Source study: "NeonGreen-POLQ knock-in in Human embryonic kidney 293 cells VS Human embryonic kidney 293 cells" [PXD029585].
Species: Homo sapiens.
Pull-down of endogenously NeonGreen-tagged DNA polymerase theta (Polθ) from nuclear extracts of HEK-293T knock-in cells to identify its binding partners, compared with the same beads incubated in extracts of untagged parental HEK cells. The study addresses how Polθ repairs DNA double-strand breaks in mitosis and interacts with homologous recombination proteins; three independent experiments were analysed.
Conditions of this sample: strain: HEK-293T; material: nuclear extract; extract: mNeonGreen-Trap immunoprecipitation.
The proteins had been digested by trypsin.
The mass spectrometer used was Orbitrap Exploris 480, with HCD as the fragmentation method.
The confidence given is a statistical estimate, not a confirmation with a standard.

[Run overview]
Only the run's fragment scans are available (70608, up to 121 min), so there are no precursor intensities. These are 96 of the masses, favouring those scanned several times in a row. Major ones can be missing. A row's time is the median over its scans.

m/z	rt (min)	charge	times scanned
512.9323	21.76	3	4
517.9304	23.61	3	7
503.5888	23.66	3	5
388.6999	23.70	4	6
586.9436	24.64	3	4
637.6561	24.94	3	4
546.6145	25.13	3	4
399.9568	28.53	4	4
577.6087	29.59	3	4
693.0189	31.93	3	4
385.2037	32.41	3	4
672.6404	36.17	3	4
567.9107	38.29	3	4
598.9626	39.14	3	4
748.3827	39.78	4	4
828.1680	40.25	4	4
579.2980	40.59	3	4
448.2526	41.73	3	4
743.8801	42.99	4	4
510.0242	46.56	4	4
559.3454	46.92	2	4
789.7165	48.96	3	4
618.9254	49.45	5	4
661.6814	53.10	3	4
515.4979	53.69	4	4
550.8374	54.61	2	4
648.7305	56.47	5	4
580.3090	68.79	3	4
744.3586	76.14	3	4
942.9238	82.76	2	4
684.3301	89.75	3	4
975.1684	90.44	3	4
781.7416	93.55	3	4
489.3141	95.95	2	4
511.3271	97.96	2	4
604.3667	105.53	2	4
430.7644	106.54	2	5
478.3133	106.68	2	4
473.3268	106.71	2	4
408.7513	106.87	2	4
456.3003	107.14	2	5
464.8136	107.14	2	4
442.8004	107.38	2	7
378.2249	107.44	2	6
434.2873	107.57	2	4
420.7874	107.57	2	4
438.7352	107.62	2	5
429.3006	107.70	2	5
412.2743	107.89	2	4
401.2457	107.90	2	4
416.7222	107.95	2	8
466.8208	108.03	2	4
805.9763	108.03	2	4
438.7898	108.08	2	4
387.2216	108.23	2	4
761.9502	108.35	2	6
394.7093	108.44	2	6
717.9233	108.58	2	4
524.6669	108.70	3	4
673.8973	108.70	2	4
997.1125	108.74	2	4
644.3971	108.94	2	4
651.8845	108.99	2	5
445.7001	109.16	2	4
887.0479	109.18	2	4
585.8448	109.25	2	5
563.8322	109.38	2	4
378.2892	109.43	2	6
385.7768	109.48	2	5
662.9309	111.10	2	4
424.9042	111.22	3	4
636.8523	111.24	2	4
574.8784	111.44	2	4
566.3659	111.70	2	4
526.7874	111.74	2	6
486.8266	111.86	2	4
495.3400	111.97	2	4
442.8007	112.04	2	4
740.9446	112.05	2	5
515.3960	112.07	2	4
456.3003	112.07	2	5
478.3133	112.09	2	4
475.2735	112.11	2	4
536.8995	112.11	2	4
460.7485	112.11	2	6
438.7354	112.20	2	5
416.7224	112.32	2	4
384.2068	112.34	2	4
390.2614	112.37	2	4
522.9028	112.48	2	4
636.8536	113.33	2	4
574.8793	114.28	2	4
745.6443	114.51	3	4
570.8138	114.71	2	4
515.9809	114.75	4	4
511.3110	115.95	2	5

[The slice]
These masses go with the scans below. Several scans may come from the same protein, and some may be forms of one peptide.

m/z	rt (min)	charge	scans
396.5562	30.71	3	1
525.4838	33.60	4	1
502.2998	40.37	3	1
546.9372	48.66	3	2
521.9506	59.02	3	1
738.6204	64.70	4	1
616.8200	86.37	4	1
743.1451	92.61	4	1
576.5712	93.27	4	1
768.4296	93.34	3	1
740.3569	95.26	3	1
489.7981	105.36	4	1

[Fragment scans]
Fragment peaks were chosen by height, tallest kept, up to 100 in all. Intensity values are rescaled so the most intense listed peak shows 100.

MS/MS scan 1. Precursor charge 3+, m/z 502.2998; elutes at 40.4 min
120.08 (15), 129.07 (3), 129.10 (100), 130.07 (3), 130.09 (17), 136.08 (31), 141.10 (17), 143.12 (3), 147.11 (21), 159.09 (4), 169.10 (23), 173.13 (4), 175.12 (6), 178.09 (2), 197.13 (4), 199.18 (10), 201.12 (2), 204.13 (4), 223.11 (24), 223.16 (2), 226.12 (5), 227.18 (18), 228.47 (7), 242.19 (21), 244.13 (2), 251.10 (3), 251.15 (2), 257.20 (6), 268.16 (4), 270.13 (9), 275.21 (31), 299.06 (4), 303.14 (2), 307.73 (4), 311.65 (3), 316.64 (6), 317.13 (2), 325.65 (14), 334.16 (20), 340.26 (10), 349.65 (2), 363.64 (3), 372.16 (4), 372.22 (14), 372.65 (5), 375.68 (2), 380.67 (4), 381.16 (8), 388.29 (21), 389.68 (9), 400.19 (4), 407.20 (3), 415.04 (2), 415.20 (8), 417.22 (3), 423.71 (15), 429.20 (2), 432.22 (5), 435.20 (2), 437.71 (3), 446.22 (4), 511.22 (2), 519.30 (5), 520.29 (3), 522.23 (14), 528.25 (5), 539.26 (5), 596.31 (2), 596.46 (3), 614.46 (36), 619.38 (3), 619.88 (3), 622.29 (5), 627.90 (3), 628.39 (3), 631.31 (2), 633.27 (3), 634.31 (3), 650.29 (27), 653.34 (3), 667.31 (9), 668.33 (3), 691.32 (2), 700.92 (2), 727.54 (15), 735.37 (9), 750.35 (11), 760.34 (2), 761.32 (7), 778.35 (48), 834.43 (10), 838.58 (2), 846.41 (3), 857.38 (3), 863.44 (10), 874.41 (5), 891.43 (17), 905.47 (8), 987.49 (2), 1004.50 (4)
Putative peptide: SYRDQQLLLLKK
Confidence: very high
Source protein: Acyl-CoA:lysophosphatidylglycerol acyltransferase 1 (LPGAT1, Q92604)
Peaks accounted for: 129.10 y_1-H2O | 778.35 b_6 | 614.46 y_5 | 275.21 y_2 | 136.08 imm. Y | 650.29 b_5 | 223.11 a_2 | 242.19 LK internal | 147.11 y_1 | 388.29 y_3 | 227.18 LL internal | 130.09 y_1-NH3 | 891.43 b_7 | 727.54 y_6 | 522.23 b_4 | 325.65 b_5^2 | 750.35 a_6 | 199.18 LL-CO internal | 863.44 a_7 | 340.26 LLL internal | 389.68 b_6^2 | 381.16 b_6-NH3^2 | 761.32 b_6-NH3 | 316.64 b_5-H2O^2 | 257.20 y_2-H2O | 622.29 a_5 | 874.41 b_7-NH3 | 528.25 RDQQ internal | 400.19 RDQ internal | 446.22 b_7^2 | 380.67 b_6-H2O^2 | 307.73 y_5^2 | 407.20 b_3 | 633.27 b_5-NH3 | 437.71 b_7-NH3^2 | 627.90 y_10^2 | 251.10 b_2 | 317.13 b_5-NH3^2 | 987.49 b_8-NH3 | 760.34 b_6-H2O | 700.92 y_11-NH3^2 | 435.20 YRD internal | 838.58 y_7-NH3

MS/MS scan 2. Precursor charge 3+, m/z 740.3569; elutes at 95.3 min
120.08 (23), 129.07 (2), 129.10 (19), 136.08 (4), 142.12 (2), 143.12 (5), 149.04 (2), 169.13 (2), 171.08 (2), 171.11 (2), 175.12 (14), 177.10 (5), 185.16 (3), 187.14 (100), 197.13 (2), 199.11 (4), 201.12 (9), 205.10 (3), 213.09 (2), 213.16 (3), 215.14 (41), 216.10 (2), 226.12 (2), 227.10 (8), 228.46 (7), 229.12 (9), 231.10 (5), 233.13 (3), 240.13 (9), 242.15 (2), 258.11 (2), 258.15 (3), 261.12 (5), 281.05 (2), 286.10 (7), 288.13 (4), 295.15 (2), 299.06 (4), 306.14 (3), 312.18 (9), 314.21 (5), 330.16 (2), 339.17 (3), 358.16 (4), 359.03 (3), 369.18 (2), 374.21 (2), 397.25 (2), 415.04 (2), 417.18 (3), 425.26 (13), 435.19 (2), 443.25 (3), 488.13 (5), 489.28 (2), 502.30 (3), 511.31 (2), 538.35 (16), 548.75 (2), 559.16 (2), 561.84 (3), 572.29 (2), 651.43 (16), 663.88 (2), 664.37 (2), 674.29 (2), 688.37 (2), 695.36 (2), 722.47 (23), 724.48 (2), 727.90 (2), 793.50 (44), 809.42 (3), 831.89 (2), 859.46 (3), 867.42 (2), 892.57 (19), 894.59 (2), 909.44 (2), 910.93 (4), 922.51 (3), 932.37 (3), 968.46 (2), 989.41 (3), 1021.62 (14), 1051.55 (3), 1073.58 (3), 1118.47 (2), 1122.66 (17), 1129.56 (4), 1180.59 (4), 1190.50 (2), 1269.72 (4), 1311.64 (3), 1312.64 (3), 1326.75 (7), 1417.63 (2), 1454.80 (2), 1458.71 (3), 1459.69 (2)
Putative peptide: [Acetyl]-AGDLSAGFFMEELNTYRQK
Confidence: high
Source protein: Interferon-induced, double-stranded RNA-activated protein kinase (EIF2AK2, P19525)
Peaks accounted for: 120.08 imm. F | 129.10 y_1-H2O | 286.10 b_3 | 1180.59 y_9 | 136.08 imm. Y | 910.93 y_15^2 | 922.51 y_7 | 1312.64 y_10 M+1 | 1051.55 y_8 | 809.42 y_6 | 258.15 y_2-NH3 | 1311.64 y_10 | 1458.71 y_11 | 831.89 y_13^2 | 867.42 y_14^2 | 171.08 b_2 | 258.11 a_3

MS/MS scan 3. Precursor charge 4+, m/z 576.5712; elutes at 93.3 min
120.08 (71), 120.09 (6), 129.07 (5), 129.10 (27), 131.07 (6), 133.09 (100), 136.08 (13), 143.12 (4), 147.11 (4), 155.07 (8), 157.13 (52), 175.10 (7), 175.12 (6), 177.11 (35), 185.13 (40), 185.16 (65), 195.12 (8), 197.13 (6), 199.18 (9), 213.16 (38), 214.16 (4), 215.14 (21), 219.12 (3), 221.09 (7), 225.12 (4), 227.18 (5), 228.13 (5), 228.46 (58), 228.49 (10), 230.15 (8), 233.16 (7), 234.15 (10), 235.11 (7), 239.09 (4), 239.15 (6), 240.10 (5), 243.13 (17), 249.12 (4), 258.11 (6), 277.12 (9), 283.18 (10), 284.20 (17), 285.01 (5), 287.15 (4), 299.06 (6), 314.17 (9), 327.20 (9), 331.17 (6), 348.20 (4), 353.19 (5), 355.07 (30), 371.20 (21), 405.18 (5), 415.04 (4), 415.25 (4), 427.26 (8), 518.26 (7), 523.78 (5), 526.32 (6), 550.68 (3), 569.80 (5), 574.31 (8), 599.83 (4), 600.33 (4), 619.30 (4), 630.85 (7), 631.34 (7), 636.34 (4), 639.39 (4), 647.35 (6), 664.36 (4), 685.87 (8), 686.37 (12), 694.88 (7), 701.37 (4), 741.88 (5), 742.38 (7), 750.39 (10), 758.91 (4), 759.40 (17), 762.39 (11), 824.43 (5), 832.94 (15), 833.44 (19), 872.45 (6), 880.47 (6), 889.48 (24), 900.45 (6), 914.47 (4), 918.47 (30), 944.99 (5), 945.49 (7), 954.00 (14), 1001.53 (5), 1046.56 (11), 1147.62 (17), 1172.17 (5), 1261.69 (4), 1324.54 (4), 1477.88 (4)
Putative peptide: VLALELFEQITKGVDYIHSK
Confidence: very high
Source protein: Interferon-induced, double-stranded RNA-activated protein kinase (EIF2AK2, P19525)
Peaks accounted for: 120.08 imm. F | 185.16 a_2 | 157.13 LA-CO internal | 185.13 LA internal | 213.16 b_2 | 918.47 y_8 | 129.10 y_1-H2O | 889.48 y_15^2 | 371.20 y_3 | 215.14 IT internal | 833.44 y_14^2 M+1 | 284.20 b_3 | 759.40 y_13^2 | 1147.62 y_10 | 243.13 LE internal | 832.94 y_14^2 | 954.00 y_16^2 | 136.08 imm. Y | 686.37 y_12-NH3^2 | 1046.56 y_9 | 762.39 y_6 | 750.39 y_13-H2O^2 | 234.15 y_2 | 314.17 ALE internal | 277.12 FE internal | 685.87 y_12-H2O^2 | 230.15 TK internal | 427.26 LALE internal | 574.31 y_10^2 | 518.26 LFEQ internal | 630.85 y_11^2 | 694.88 y_12^2 | 945.49 y_16-NH3^2 | 197.13 IT-H2O internal | 900.45 y_8-H2O | 258.11 EQ internal | 647.35 y_5 | 880.47 y_15-H2O^2 | 526.32 b_5 | 824.43 y_14-NH3^2 | 523.78 y_9^2 | 405.18 FEQ internal | 240.10 EQ-H2O internal | 1001.53 y_17-H2O^2 | 944.99 y_16-H2O^2 | 353.19 y_3-H2O | 636.34 y_16^3 | 249.12 FE-CO internal | 225.12 LE-H2O internal | 147.11 y_1

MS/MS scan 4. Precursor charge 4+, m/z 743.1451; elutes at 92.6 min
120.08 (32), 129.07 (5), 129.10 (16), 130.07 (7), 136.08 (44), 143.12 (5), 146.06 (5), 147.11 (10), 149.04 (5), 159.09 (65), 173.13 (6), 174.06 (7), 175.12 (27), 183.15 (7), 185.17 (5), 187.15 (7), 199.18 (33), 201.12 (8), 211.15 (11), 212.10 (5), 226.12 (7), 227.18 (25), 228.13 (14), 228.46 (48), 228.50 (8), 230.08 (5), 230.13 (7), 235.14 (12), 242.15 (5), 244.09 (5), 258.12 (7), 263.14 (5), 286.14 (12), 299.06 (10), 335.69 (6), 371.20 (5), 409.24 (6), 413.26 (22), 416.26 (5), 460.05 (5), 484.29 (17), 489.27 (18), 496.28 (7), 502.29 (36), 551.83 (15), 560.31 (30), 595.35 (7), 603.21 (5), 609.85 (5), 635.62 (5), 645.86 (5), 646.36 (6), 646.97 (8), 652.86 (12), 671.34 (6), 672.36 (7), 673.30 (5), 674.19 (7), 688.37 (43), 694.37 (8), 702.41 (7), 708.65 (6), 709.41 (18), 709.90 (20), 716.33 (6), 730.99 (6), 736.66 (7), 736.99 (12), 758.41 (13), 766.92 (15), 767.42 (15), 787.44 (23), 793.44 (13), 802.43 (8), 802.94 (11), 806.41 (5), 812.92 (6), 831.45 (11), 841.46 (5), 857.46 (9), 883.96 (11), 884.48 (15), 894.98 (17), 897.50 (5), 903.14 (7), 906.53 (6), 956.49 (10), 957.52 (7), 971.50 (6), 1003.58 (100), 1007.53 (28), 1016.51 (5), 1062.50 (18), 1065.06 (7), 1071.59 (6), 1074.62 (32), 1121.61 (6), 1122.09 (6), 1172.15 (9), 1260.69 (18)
Putative peptide: VYSLQHLDPQGAQELLEFTIRDLQR
Confidence: high
Source protein: Integrator complex subunit 4 (INTS4, Q96HW7)
Peaks accounted for: 136.08 imm. Y | 120.08 imm. F | 1007.53 y_17^2 | 175.12 y_1 | 894.98 y_15^2 | 767.42 y_12^2 M+1 | 766.92 y_12^2 | 758.41 y_12-NH3^2 | 235.14 a_2 | 956.49 b_8 | 857.46 y_14-H2O^2 | 702.41 y_11^2 | 1065.06 y_18^2 | 903.14 y_23^3 | 1121.61 y_19^2 | 335.69 y_5-NH3^2 | 841.46 b_7 | 263.14 b_2 | 416.26 y_3 | 645.86 y_10^2
Likely interfering peptide: LLWAPLVDAVYVK (2+, m/z 743.94): 147.11 y_1 | 227.18 b_2 | 409.24 y_3 | 413.26 b_3 | 484.29 b_4 | 694.37 y_6 | 793.44 y_7 | 906.53 y_8 | 1003.58 y_9 | 1074.62 y_10 | 1260.69 y_11

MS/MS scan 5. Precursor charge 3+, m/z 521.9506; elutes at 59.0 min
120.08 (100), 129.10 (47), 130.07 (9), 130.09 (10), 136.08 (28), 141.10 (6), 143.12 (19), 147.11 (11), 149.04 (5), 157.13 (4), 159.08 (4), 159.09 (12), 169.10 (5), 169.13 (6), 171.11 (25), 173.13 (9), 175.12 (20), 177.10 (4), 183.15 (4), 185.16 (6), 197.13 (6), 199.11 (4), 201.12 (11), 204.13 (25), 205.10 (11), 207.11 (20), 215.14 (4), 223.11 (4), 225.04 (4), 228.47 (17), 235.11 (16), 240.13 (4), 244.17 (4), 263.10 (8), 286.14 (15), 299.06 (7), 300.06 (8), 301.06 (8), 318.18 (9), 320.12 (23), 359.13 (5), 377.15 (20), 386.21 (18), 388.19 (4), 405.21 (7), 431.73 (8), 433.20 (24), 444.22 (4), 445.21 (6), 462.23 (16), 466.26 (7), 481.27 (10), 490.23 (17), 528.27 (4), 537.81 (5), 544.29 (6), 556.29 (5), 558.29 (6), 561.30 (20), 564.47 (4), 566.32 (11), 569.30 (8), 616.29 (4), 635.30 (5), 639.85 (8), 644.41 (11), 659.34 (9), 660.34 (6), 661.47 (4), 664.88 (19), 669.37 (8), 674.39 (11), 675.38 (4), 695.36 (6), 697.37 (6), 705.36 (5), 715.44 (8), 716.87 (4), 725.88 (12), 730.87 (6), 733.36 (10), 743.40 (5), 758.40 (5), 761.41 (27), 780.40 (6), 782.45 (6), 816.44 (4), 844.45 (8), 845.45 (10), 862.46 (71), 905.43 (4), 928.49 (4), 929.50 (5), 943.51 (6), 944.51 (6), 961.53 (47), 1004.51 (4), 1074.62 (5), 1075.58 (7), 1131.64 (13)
Putative peptide: IGDFGLVTSLKNDGK
Confidence: very high
Source protein: Interferon-induced, double-stranded RNA-activated protein kinase (EIF2AK2, P19525)
Peaks accounted for: 120.08 imm. F | 862.46 y_8 | 961.53 y_9 | 129.10 y_1-H2O | 761.41 y_7 | 171.11 b_2 | 204.13 y_2 | 433.20 b_4 | 320.12 GDF internal | 561.30 y_5 | 377.15 GDFG internal | 143.12 a_2 | 490.23 b_5 | 462.23 a_5 | 235.11 DF-CO internal | 286.14 b_3 | 1131.64 b_11 | 725.88 y_14^2 | 566.32 b_11^2 | 674.39 y_6 | 205.10 FG internal | 147.11 y_1 | 201.12 VT internal | 481.27 y_9^2 | 130.09 y_1-NH3 | 173.13 VT-CO internal | 431.73 y_8^2 | 844.45 y_8-H2O | 263.10 DF internal | 639.85 y_12^2 | 405.21 a_4 | 944.51 y_9-NH3 | 943.51 y_9-H2O | 697.37 y_13^2 | 1074.62 y_10 | 743.40 y_7-H2O | 537.81 y_10^2 | 716.87 y_14-H2O^2 | 177.10 FG-CO internal

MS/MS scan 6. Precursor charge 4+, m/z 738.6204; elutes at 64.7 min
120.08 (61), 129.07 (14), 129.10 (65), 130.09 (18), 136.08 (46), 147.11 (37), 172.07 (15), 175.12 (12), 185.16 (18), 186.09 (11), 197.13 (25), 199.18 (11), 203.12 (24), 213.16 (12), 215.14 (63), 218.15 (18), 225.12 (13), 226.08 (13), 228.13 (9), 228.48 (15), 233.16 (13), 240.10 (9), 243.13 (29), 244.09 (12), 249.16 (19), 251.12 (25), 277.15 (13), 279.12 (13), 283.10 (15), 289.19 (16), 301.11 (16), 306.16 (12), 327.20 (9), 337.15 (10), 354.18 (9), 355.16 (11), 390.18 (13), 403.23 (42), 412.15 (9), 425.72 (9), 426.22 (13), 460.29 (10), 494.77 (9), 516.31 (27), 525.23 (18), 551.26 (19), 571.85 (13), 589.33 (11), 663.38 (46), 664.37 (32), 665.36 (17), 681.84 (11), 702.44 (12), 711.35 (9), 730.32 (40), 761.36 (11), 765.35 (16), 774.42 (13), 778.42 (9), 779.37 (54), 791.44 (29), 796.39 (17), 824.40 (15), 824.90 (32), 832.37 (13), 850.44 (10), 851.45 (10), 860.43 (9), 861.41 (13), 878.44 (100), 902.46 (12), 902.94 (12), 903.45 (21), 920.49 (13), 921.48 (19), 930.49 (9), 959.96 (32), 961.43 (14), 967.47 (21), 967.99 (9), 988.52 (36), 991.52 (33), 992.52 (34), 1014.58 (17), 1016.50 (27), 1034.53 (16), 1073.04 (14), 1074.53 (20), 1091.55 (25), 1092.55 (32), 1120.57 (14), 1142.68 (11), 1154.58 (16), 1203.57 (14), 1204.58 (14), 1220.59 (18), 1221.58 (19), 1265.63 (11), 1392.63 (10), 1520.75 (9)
Putative peptide: EIENGVYLINGQVKDEDCDLLEGQKK picked at isotope +2
Confidence: high
Source protein: Protein odr-4 homolog (ODR4, Q5SWX8)
Peaks accounted for: 129.10 y_1-H2O | 215.14 a_2 | 136.08 imm. Y | 147.11 y_1 | 959.96 y_17^2 | 243.13 b_2 | 1016.50 y_18^2 | 130.09 y_1-NH3 | 525.23 b_5-H2O | 1154.58 y_20^2 | 1073.04 y_19^2 | 225.12 b_2-H2O | 902.94 y_16^2 | 589.33 y_5 | 460.29 y_4 | 1392.63 y_12

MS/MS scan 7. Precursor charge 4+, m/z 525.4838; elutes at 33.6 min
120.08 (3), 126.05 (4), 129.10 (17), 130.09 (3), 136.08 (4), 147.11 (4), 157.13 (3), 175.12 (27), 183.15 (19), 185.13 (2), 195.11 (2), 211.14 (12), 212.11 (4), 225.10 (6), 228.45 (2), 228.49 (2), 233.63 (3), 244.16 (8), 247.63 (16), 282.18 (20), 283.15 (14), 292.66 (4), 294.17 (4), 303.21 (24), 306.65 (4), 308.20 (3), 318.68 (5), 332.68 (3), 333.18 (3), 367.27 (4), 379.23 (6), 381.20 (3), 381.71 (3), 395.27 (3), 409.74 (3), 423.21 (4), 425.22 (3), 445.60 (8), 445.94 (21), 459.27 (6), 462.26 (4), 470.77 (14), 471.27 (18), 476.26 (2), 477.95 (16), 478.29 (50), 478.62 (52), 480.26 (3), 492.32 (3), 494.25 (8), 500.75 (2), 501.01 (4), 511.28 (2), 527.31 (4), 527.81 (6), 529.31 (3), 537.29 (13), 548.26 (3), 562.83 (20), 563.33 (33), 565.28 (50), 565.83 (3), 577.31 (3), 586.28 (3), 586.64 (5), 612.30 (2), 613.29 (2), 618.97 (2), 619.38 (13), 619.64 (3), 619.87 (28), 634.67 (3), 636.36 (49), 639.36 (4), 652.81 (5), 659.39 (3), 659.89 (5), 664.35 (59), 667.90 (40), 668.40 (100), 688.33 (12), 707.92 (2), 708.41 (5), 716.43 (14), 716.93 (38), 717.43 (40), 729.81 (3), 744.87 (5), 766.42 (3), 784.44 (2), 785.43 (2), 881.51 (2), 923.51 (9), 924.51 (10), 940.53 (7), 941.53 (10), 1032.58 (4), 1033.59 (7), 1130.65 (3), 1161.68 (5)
Putative peptide: unidentified
Part of the spectrum fits: RHEAAVPPLAIPSARPEKR (4+, m/z 524.55): 175.12 y_1 | 294.17 b_2 | 303.21 y_2 | 423.21 b_3 | 494.25 b_4 | 529.31 y_4 | 565.28 b_5 | 664.35 b_6 | 940.53 y_8

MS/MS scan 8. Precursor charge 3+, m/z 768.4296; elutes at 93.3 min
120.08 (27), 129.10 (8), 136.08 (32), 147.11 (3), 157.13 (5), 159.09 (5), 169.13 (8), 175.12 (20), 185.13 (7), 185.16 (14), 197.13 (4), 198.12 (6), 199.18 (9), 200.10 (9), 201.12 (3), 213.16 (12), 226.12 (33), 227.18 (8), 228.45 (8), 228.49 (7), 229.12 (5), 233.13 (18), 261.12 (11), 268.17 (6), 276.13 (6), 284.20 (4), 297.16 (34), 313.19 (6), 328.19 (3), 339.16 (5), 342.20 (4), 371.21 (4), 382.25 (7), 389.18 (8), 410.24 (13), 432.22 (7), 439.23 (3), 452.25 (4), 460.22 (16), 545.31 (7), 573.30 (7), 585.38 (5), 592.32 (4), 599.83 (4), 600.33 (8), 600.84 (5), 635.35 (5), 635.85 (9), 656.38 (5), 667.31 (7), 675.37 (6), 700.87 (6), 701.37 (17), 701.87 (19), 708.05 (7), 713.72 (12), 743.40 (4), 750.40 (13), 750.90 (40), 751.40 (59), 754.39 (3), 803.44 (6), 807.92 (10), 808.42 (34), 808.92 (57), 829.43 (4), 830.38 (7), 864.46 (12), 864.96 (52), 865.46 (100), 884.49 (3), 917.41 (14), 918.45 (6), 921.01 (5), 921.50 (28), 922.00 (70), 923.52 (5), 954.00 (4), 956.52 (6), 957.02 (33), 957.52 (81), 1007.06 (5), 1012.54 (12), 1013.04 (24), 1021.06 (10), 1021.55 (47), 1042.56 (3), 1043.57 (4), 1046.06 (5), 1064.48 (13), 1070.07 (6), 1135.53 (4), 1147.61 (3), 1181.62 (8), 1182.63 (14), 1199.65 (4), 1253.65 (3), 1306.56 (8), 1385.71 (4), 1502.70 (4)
Same neutral mass as scan 3, in a different charge state and at about the same time. The peaks in common include that scan's b_2, b_3, y_1, y_3, y_8, y_10 and y_16^2.
Putative peptide: VLALELFEQITKGVDYIHSK
Confidence: high
Source protein: Interferon-induced, double-stranded RNA-activated protein kinase (EIF2AK2, P19525)
Peaks accounted for: 136.08 imm. Y | 120.08 imm. F | 185.16 a_2 | 750.40 y_13-H2O^2 | 213.16 b_2 | 129.10 y_1-H2O | 918.45 y_8 | 1070.07 b_19-H2O^2 | 1046.06 y_18^2 | 954.00 y_16^2 | 371.21 y_3 | 284.20 b_3 | 1043.57 b_9 | 1147.61 y_10 | 147.11 y_1
Likely interfering peptide: QFLPVAFPVGNAFSYYQSNR (3+, m/z 769.05): 175.12 y_1 | 276.13 b_2 | 667.31 y_5 | 803.44 b_7 | 830.38 y_6 | 917.41 y_7 | 1064.48 y_8 | 1502.70 y_13

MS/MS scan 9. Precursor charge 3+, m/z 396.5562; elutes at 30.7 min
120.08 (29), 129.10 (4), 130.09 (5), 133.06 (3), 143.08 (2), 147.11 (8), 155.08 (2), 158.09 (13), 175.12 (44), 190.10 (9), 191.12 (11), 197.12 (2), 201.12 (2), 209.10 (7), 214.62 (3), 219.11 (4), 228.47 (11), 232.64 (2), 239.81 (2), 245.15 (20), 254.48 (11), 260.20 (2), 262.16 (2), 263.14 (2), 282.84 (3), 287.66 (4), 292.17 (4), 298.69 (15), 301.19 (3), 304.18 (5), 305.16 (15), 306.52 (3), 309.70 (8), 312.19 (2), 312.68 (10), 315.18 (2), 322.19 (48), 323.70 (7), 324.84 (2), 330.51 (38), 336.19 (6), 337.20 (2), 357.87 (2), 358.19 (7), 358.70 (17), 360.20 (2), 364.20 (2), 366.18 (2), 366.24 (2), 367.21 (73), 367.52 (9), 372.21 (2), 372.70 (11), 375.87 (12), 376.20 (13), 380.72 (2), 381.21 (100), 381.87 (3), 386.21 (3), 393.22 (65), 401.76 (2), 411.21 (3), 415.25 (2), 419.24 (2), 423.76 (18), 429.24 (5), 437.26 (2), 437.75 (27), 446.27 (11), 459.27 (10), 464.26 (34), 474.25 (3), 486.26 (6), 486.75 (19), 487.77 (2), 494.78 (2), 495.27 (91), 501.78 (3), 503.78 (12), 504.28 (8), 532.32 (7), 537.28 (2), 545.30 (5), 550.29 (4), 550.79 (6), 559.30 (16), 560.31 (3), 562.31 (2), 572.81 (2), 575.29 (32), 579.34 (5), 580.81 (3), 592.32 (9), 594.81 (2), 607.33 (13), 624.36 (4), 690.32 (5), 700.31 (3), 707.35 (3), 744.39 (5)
Putative peptide: LAHGTTTLAFR
Confidence: low
Source protein: Proteasome subunit beta type-11 (PSMB11, A5LHX3), if the peptide is right
Peaks accounted for: 393.22 y_3 | 322.19 b_3 | 175.12 y_1 | 120.08 imm. F | 245.15 y_4-NH3^2 | 305.16 y_2-NH3 | 376.20 y_3-NH3 | 158.09 y_1-NH3 | 304.18 y_2-H2O | 197.12 y_3^2
Likely interfering peptide: DRRPVHLDQAAFR (4+, m/z 395.97): 464.26 y_4 | 592.32 y_5 | 624.36 b_5 | 707.35 y_6

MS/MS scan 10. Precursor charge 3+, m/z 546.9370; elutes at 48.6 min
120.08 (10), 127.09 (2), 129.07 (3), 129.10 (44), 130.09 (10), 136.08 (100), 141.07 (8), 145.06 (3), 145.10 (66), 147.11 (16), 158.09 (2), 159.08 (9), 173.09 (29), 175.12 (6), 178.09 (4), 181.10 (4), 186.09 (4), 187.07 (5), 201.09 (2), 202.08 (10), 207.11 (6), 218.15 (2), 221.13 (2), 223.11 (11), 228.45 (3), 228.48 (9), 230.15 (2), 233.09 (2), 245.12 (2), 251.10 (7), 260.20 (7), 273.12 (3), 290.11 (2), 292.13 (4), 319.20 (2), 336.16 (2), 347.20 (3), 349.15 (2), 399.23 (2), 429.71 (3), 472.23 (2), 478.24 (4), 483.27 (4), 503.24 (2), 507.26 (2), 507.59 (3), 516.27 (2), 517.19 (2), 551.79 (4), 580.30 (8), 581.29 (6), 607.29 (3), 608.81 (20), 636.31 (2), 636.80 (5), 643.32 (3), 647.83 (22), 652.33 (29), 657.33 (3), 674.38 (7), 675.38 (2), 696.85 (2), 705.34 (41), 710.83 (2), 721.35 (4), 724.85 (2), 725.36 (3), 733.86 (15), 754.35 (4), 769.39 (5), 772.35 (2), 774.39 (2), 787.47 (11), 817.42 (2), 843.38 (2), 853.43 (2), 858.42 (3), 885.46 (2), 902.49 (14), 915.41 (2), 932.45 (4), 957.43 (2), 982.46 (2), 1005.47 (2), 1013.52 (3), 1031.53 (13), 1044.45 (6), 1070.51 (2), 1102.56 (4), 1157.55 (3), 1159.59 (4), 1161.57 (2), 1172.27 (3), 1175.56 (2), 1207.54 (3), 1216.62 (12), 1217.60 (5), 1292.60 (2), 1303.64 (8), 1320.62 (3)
Putative peptide: TAYSGGAEDLERELK
Confidence: very high
Source protein: RNA-binding motif protein, X-linked 2 (RBMX2, Q9Y388)
Peaks accounted for: 136.08 imm. Y | 145.10 a_2 | 129.10 y_1-H2O | 173.09 b_2 | 652.33 y_12^2 | 608.81 y_11^2 | 147.11 y_1 | 733.86 y_13^2 | 902.49 y_7 | 1031.53 y_8 | 1216.62 y_11 | 223.11 YS-CO internal | 787.47 y_6 | 130.09 y_1-NH3 | 202.08 SGG internal | 1303.64 y_12 | 580.30 y_10^2 | 674.38 y_5 | 260.20 y_2 | 251.10 YS internal | 769.39 y_14^2 | 551.79 y_9^2 | 1159.59 y_10 | 186.09 GGA internal | 1102.56 y_9 | 273.12 SGGA internal | 1013.52 y_8-H2O | 643.32 y_12-H2O^2 | 129.07 GA internal | 145.06 SG internal | 724.85 y_13-H2O^2 | 885.46 y_7-NH3 | 233.09 YS-H2O internal | 516.27 y_8^2 | 201.09 AE internal | 336.16 b_3 | 507.26 y_8-H2O^2
Likely interfering peptide: GEYQGVFHCAVETAK (3+, m/z 546.92): 187.07 b_2 | 218.15 y_2 | 319.20 y_3 | 721.35 y_7 | 858.42 y_8 | 1005.47 y_9 | 1161.57 y_11

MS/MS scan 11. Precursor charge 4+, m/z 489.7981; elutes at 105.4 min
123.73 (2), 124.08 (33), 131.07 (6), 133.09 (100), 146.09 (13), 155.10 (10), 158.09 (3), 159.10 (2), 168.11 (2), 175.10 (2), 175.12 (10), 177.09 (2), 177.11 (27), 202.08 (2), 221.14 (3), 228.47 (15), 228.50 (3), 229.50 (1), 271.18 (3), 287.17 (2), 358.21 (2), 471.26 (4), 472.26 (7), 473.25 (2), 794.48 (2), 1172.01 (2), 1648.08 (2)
Putative peptide: unassigned

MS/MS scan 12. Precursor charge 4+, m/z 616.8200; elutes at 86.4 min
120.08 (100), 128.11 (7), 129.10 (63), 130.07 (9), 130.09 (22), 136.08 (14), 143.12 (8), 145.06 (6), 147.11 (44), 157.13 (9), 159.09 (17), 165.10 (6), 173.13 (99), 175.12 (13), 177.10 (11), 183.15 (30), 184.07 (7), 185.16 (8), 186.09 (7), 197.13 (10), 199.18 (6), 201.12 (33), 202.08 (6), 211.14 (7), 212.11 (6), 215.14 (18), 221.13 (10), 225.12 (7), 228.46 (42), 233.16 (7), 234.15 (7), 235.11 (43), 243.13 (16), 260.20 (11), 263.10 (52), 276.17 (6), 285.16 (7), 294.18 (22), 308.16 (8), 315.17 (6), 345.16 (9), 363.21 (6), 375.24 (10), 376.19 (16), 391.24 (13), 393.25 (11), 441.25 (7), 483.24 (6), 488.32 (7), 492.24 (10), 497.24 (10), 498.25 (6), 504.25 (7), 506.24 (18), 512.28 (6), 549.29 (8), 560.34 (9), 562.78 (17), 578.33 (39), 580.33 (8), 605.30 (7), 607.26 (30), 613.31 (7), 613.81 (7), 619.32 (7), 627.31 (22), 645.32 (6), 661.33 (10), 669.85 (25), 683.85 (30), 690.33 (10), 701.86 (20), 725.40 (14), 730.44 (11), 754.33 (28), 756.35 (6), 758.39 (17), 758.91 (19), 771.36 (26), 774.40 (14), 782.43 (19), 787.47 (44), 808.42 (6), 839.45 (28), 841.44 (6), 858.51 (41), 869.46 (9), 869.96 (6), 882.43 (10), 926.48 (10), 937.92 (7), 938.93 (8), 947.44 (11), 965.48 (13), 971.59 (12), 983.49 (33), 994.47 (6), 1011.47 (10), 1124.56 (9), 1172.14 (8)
Putative peptide: RFGMDFKEIELIGSGGFGQVFK picked at isotope +2
Confidence: very high
Source protein: Interferon-induced, double-stranded RNA-activated protein kinase (EIF2AK2, P19525)
Peaks accounted for: 120.08 imm. F | 129.10 y_1-H2O | 147.11 y_1 | 578.33 y_5 | 983.49 y_10 | 607.26 b_5 | 683.85 b_11^2 | 839.45 y_8 | 754.33 b_6 | 669.85 y_13^2 | 294.18 y_2 | 627.31 b_10^2 | 130.09 y_1-NH3 | 782.43 y_7 | 506.24 b_8^2 | 562.78 b_9^2 | 725.40 y_6 | 965.48 y_10-H2O | 393.25 y_3 | 661.33 y_13-NH3^2 | 1011.47 b_8 | 926.48 y_9 | 197.13 y_3^2 | 497.24 b_8-H2O^2 | 882.43 b_7 | 492.24 b_4 | 1124.56 b_9 | 184.07 GSG-H2O internal | 285.16 GQV internal | 363.21 y_6^2 | 276.17 y_2-H2O | 483.24 y_10-H2O^2 | 202.08 GSG internal | 315.17 IGSG internal

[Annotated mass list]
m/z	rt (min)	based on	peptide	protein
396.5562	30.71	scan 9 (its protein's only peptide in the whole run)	LAHGTTTLAFR (uncertain)	PSMB11, if the peptide is right (rests on one peptide)
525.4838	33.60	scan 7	not assigned	-
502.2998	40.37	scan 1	SYRDQQLLLLKK	LPGAT1
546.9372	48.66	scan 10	TAYSGGAEDLERELK	RBMX2
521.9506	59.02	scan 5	IGDFGLVTSLKNDGK	EIF2AK2
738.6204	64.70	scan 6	EIENGVYLINGQVKDEDCDLLEGQKK picked at isotope +2	ODR4
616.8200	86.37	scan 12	RFGMDFKEIELIGSGGFGQVFK picked at isotope +2	EIF2AK2
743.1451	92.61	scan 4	VYSLQHLDPQGAQELLEFTIRDLQR	INTS4
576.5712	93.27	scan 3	VLALELFEQITKGVDYIHSK	EIF2AK2
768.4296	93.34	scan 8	VLALELFEQITKGVDYIHSK	EIF2AK2
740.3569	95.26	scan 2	[Acetyl]-AGDLSAGFFMEELNTYRQK	EIF2AK2
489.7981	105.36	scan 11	not assigned	-

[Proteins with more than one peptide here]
- Scans 2, 3, 5, 8 and 12: 4 peptides of Interferon-induced, double-stranded RNA-activated protein kinase (EIF2AK2, P19525). These scans cover residues 2-20, 262-283, 389-408 and 430-444 of its 551 residues.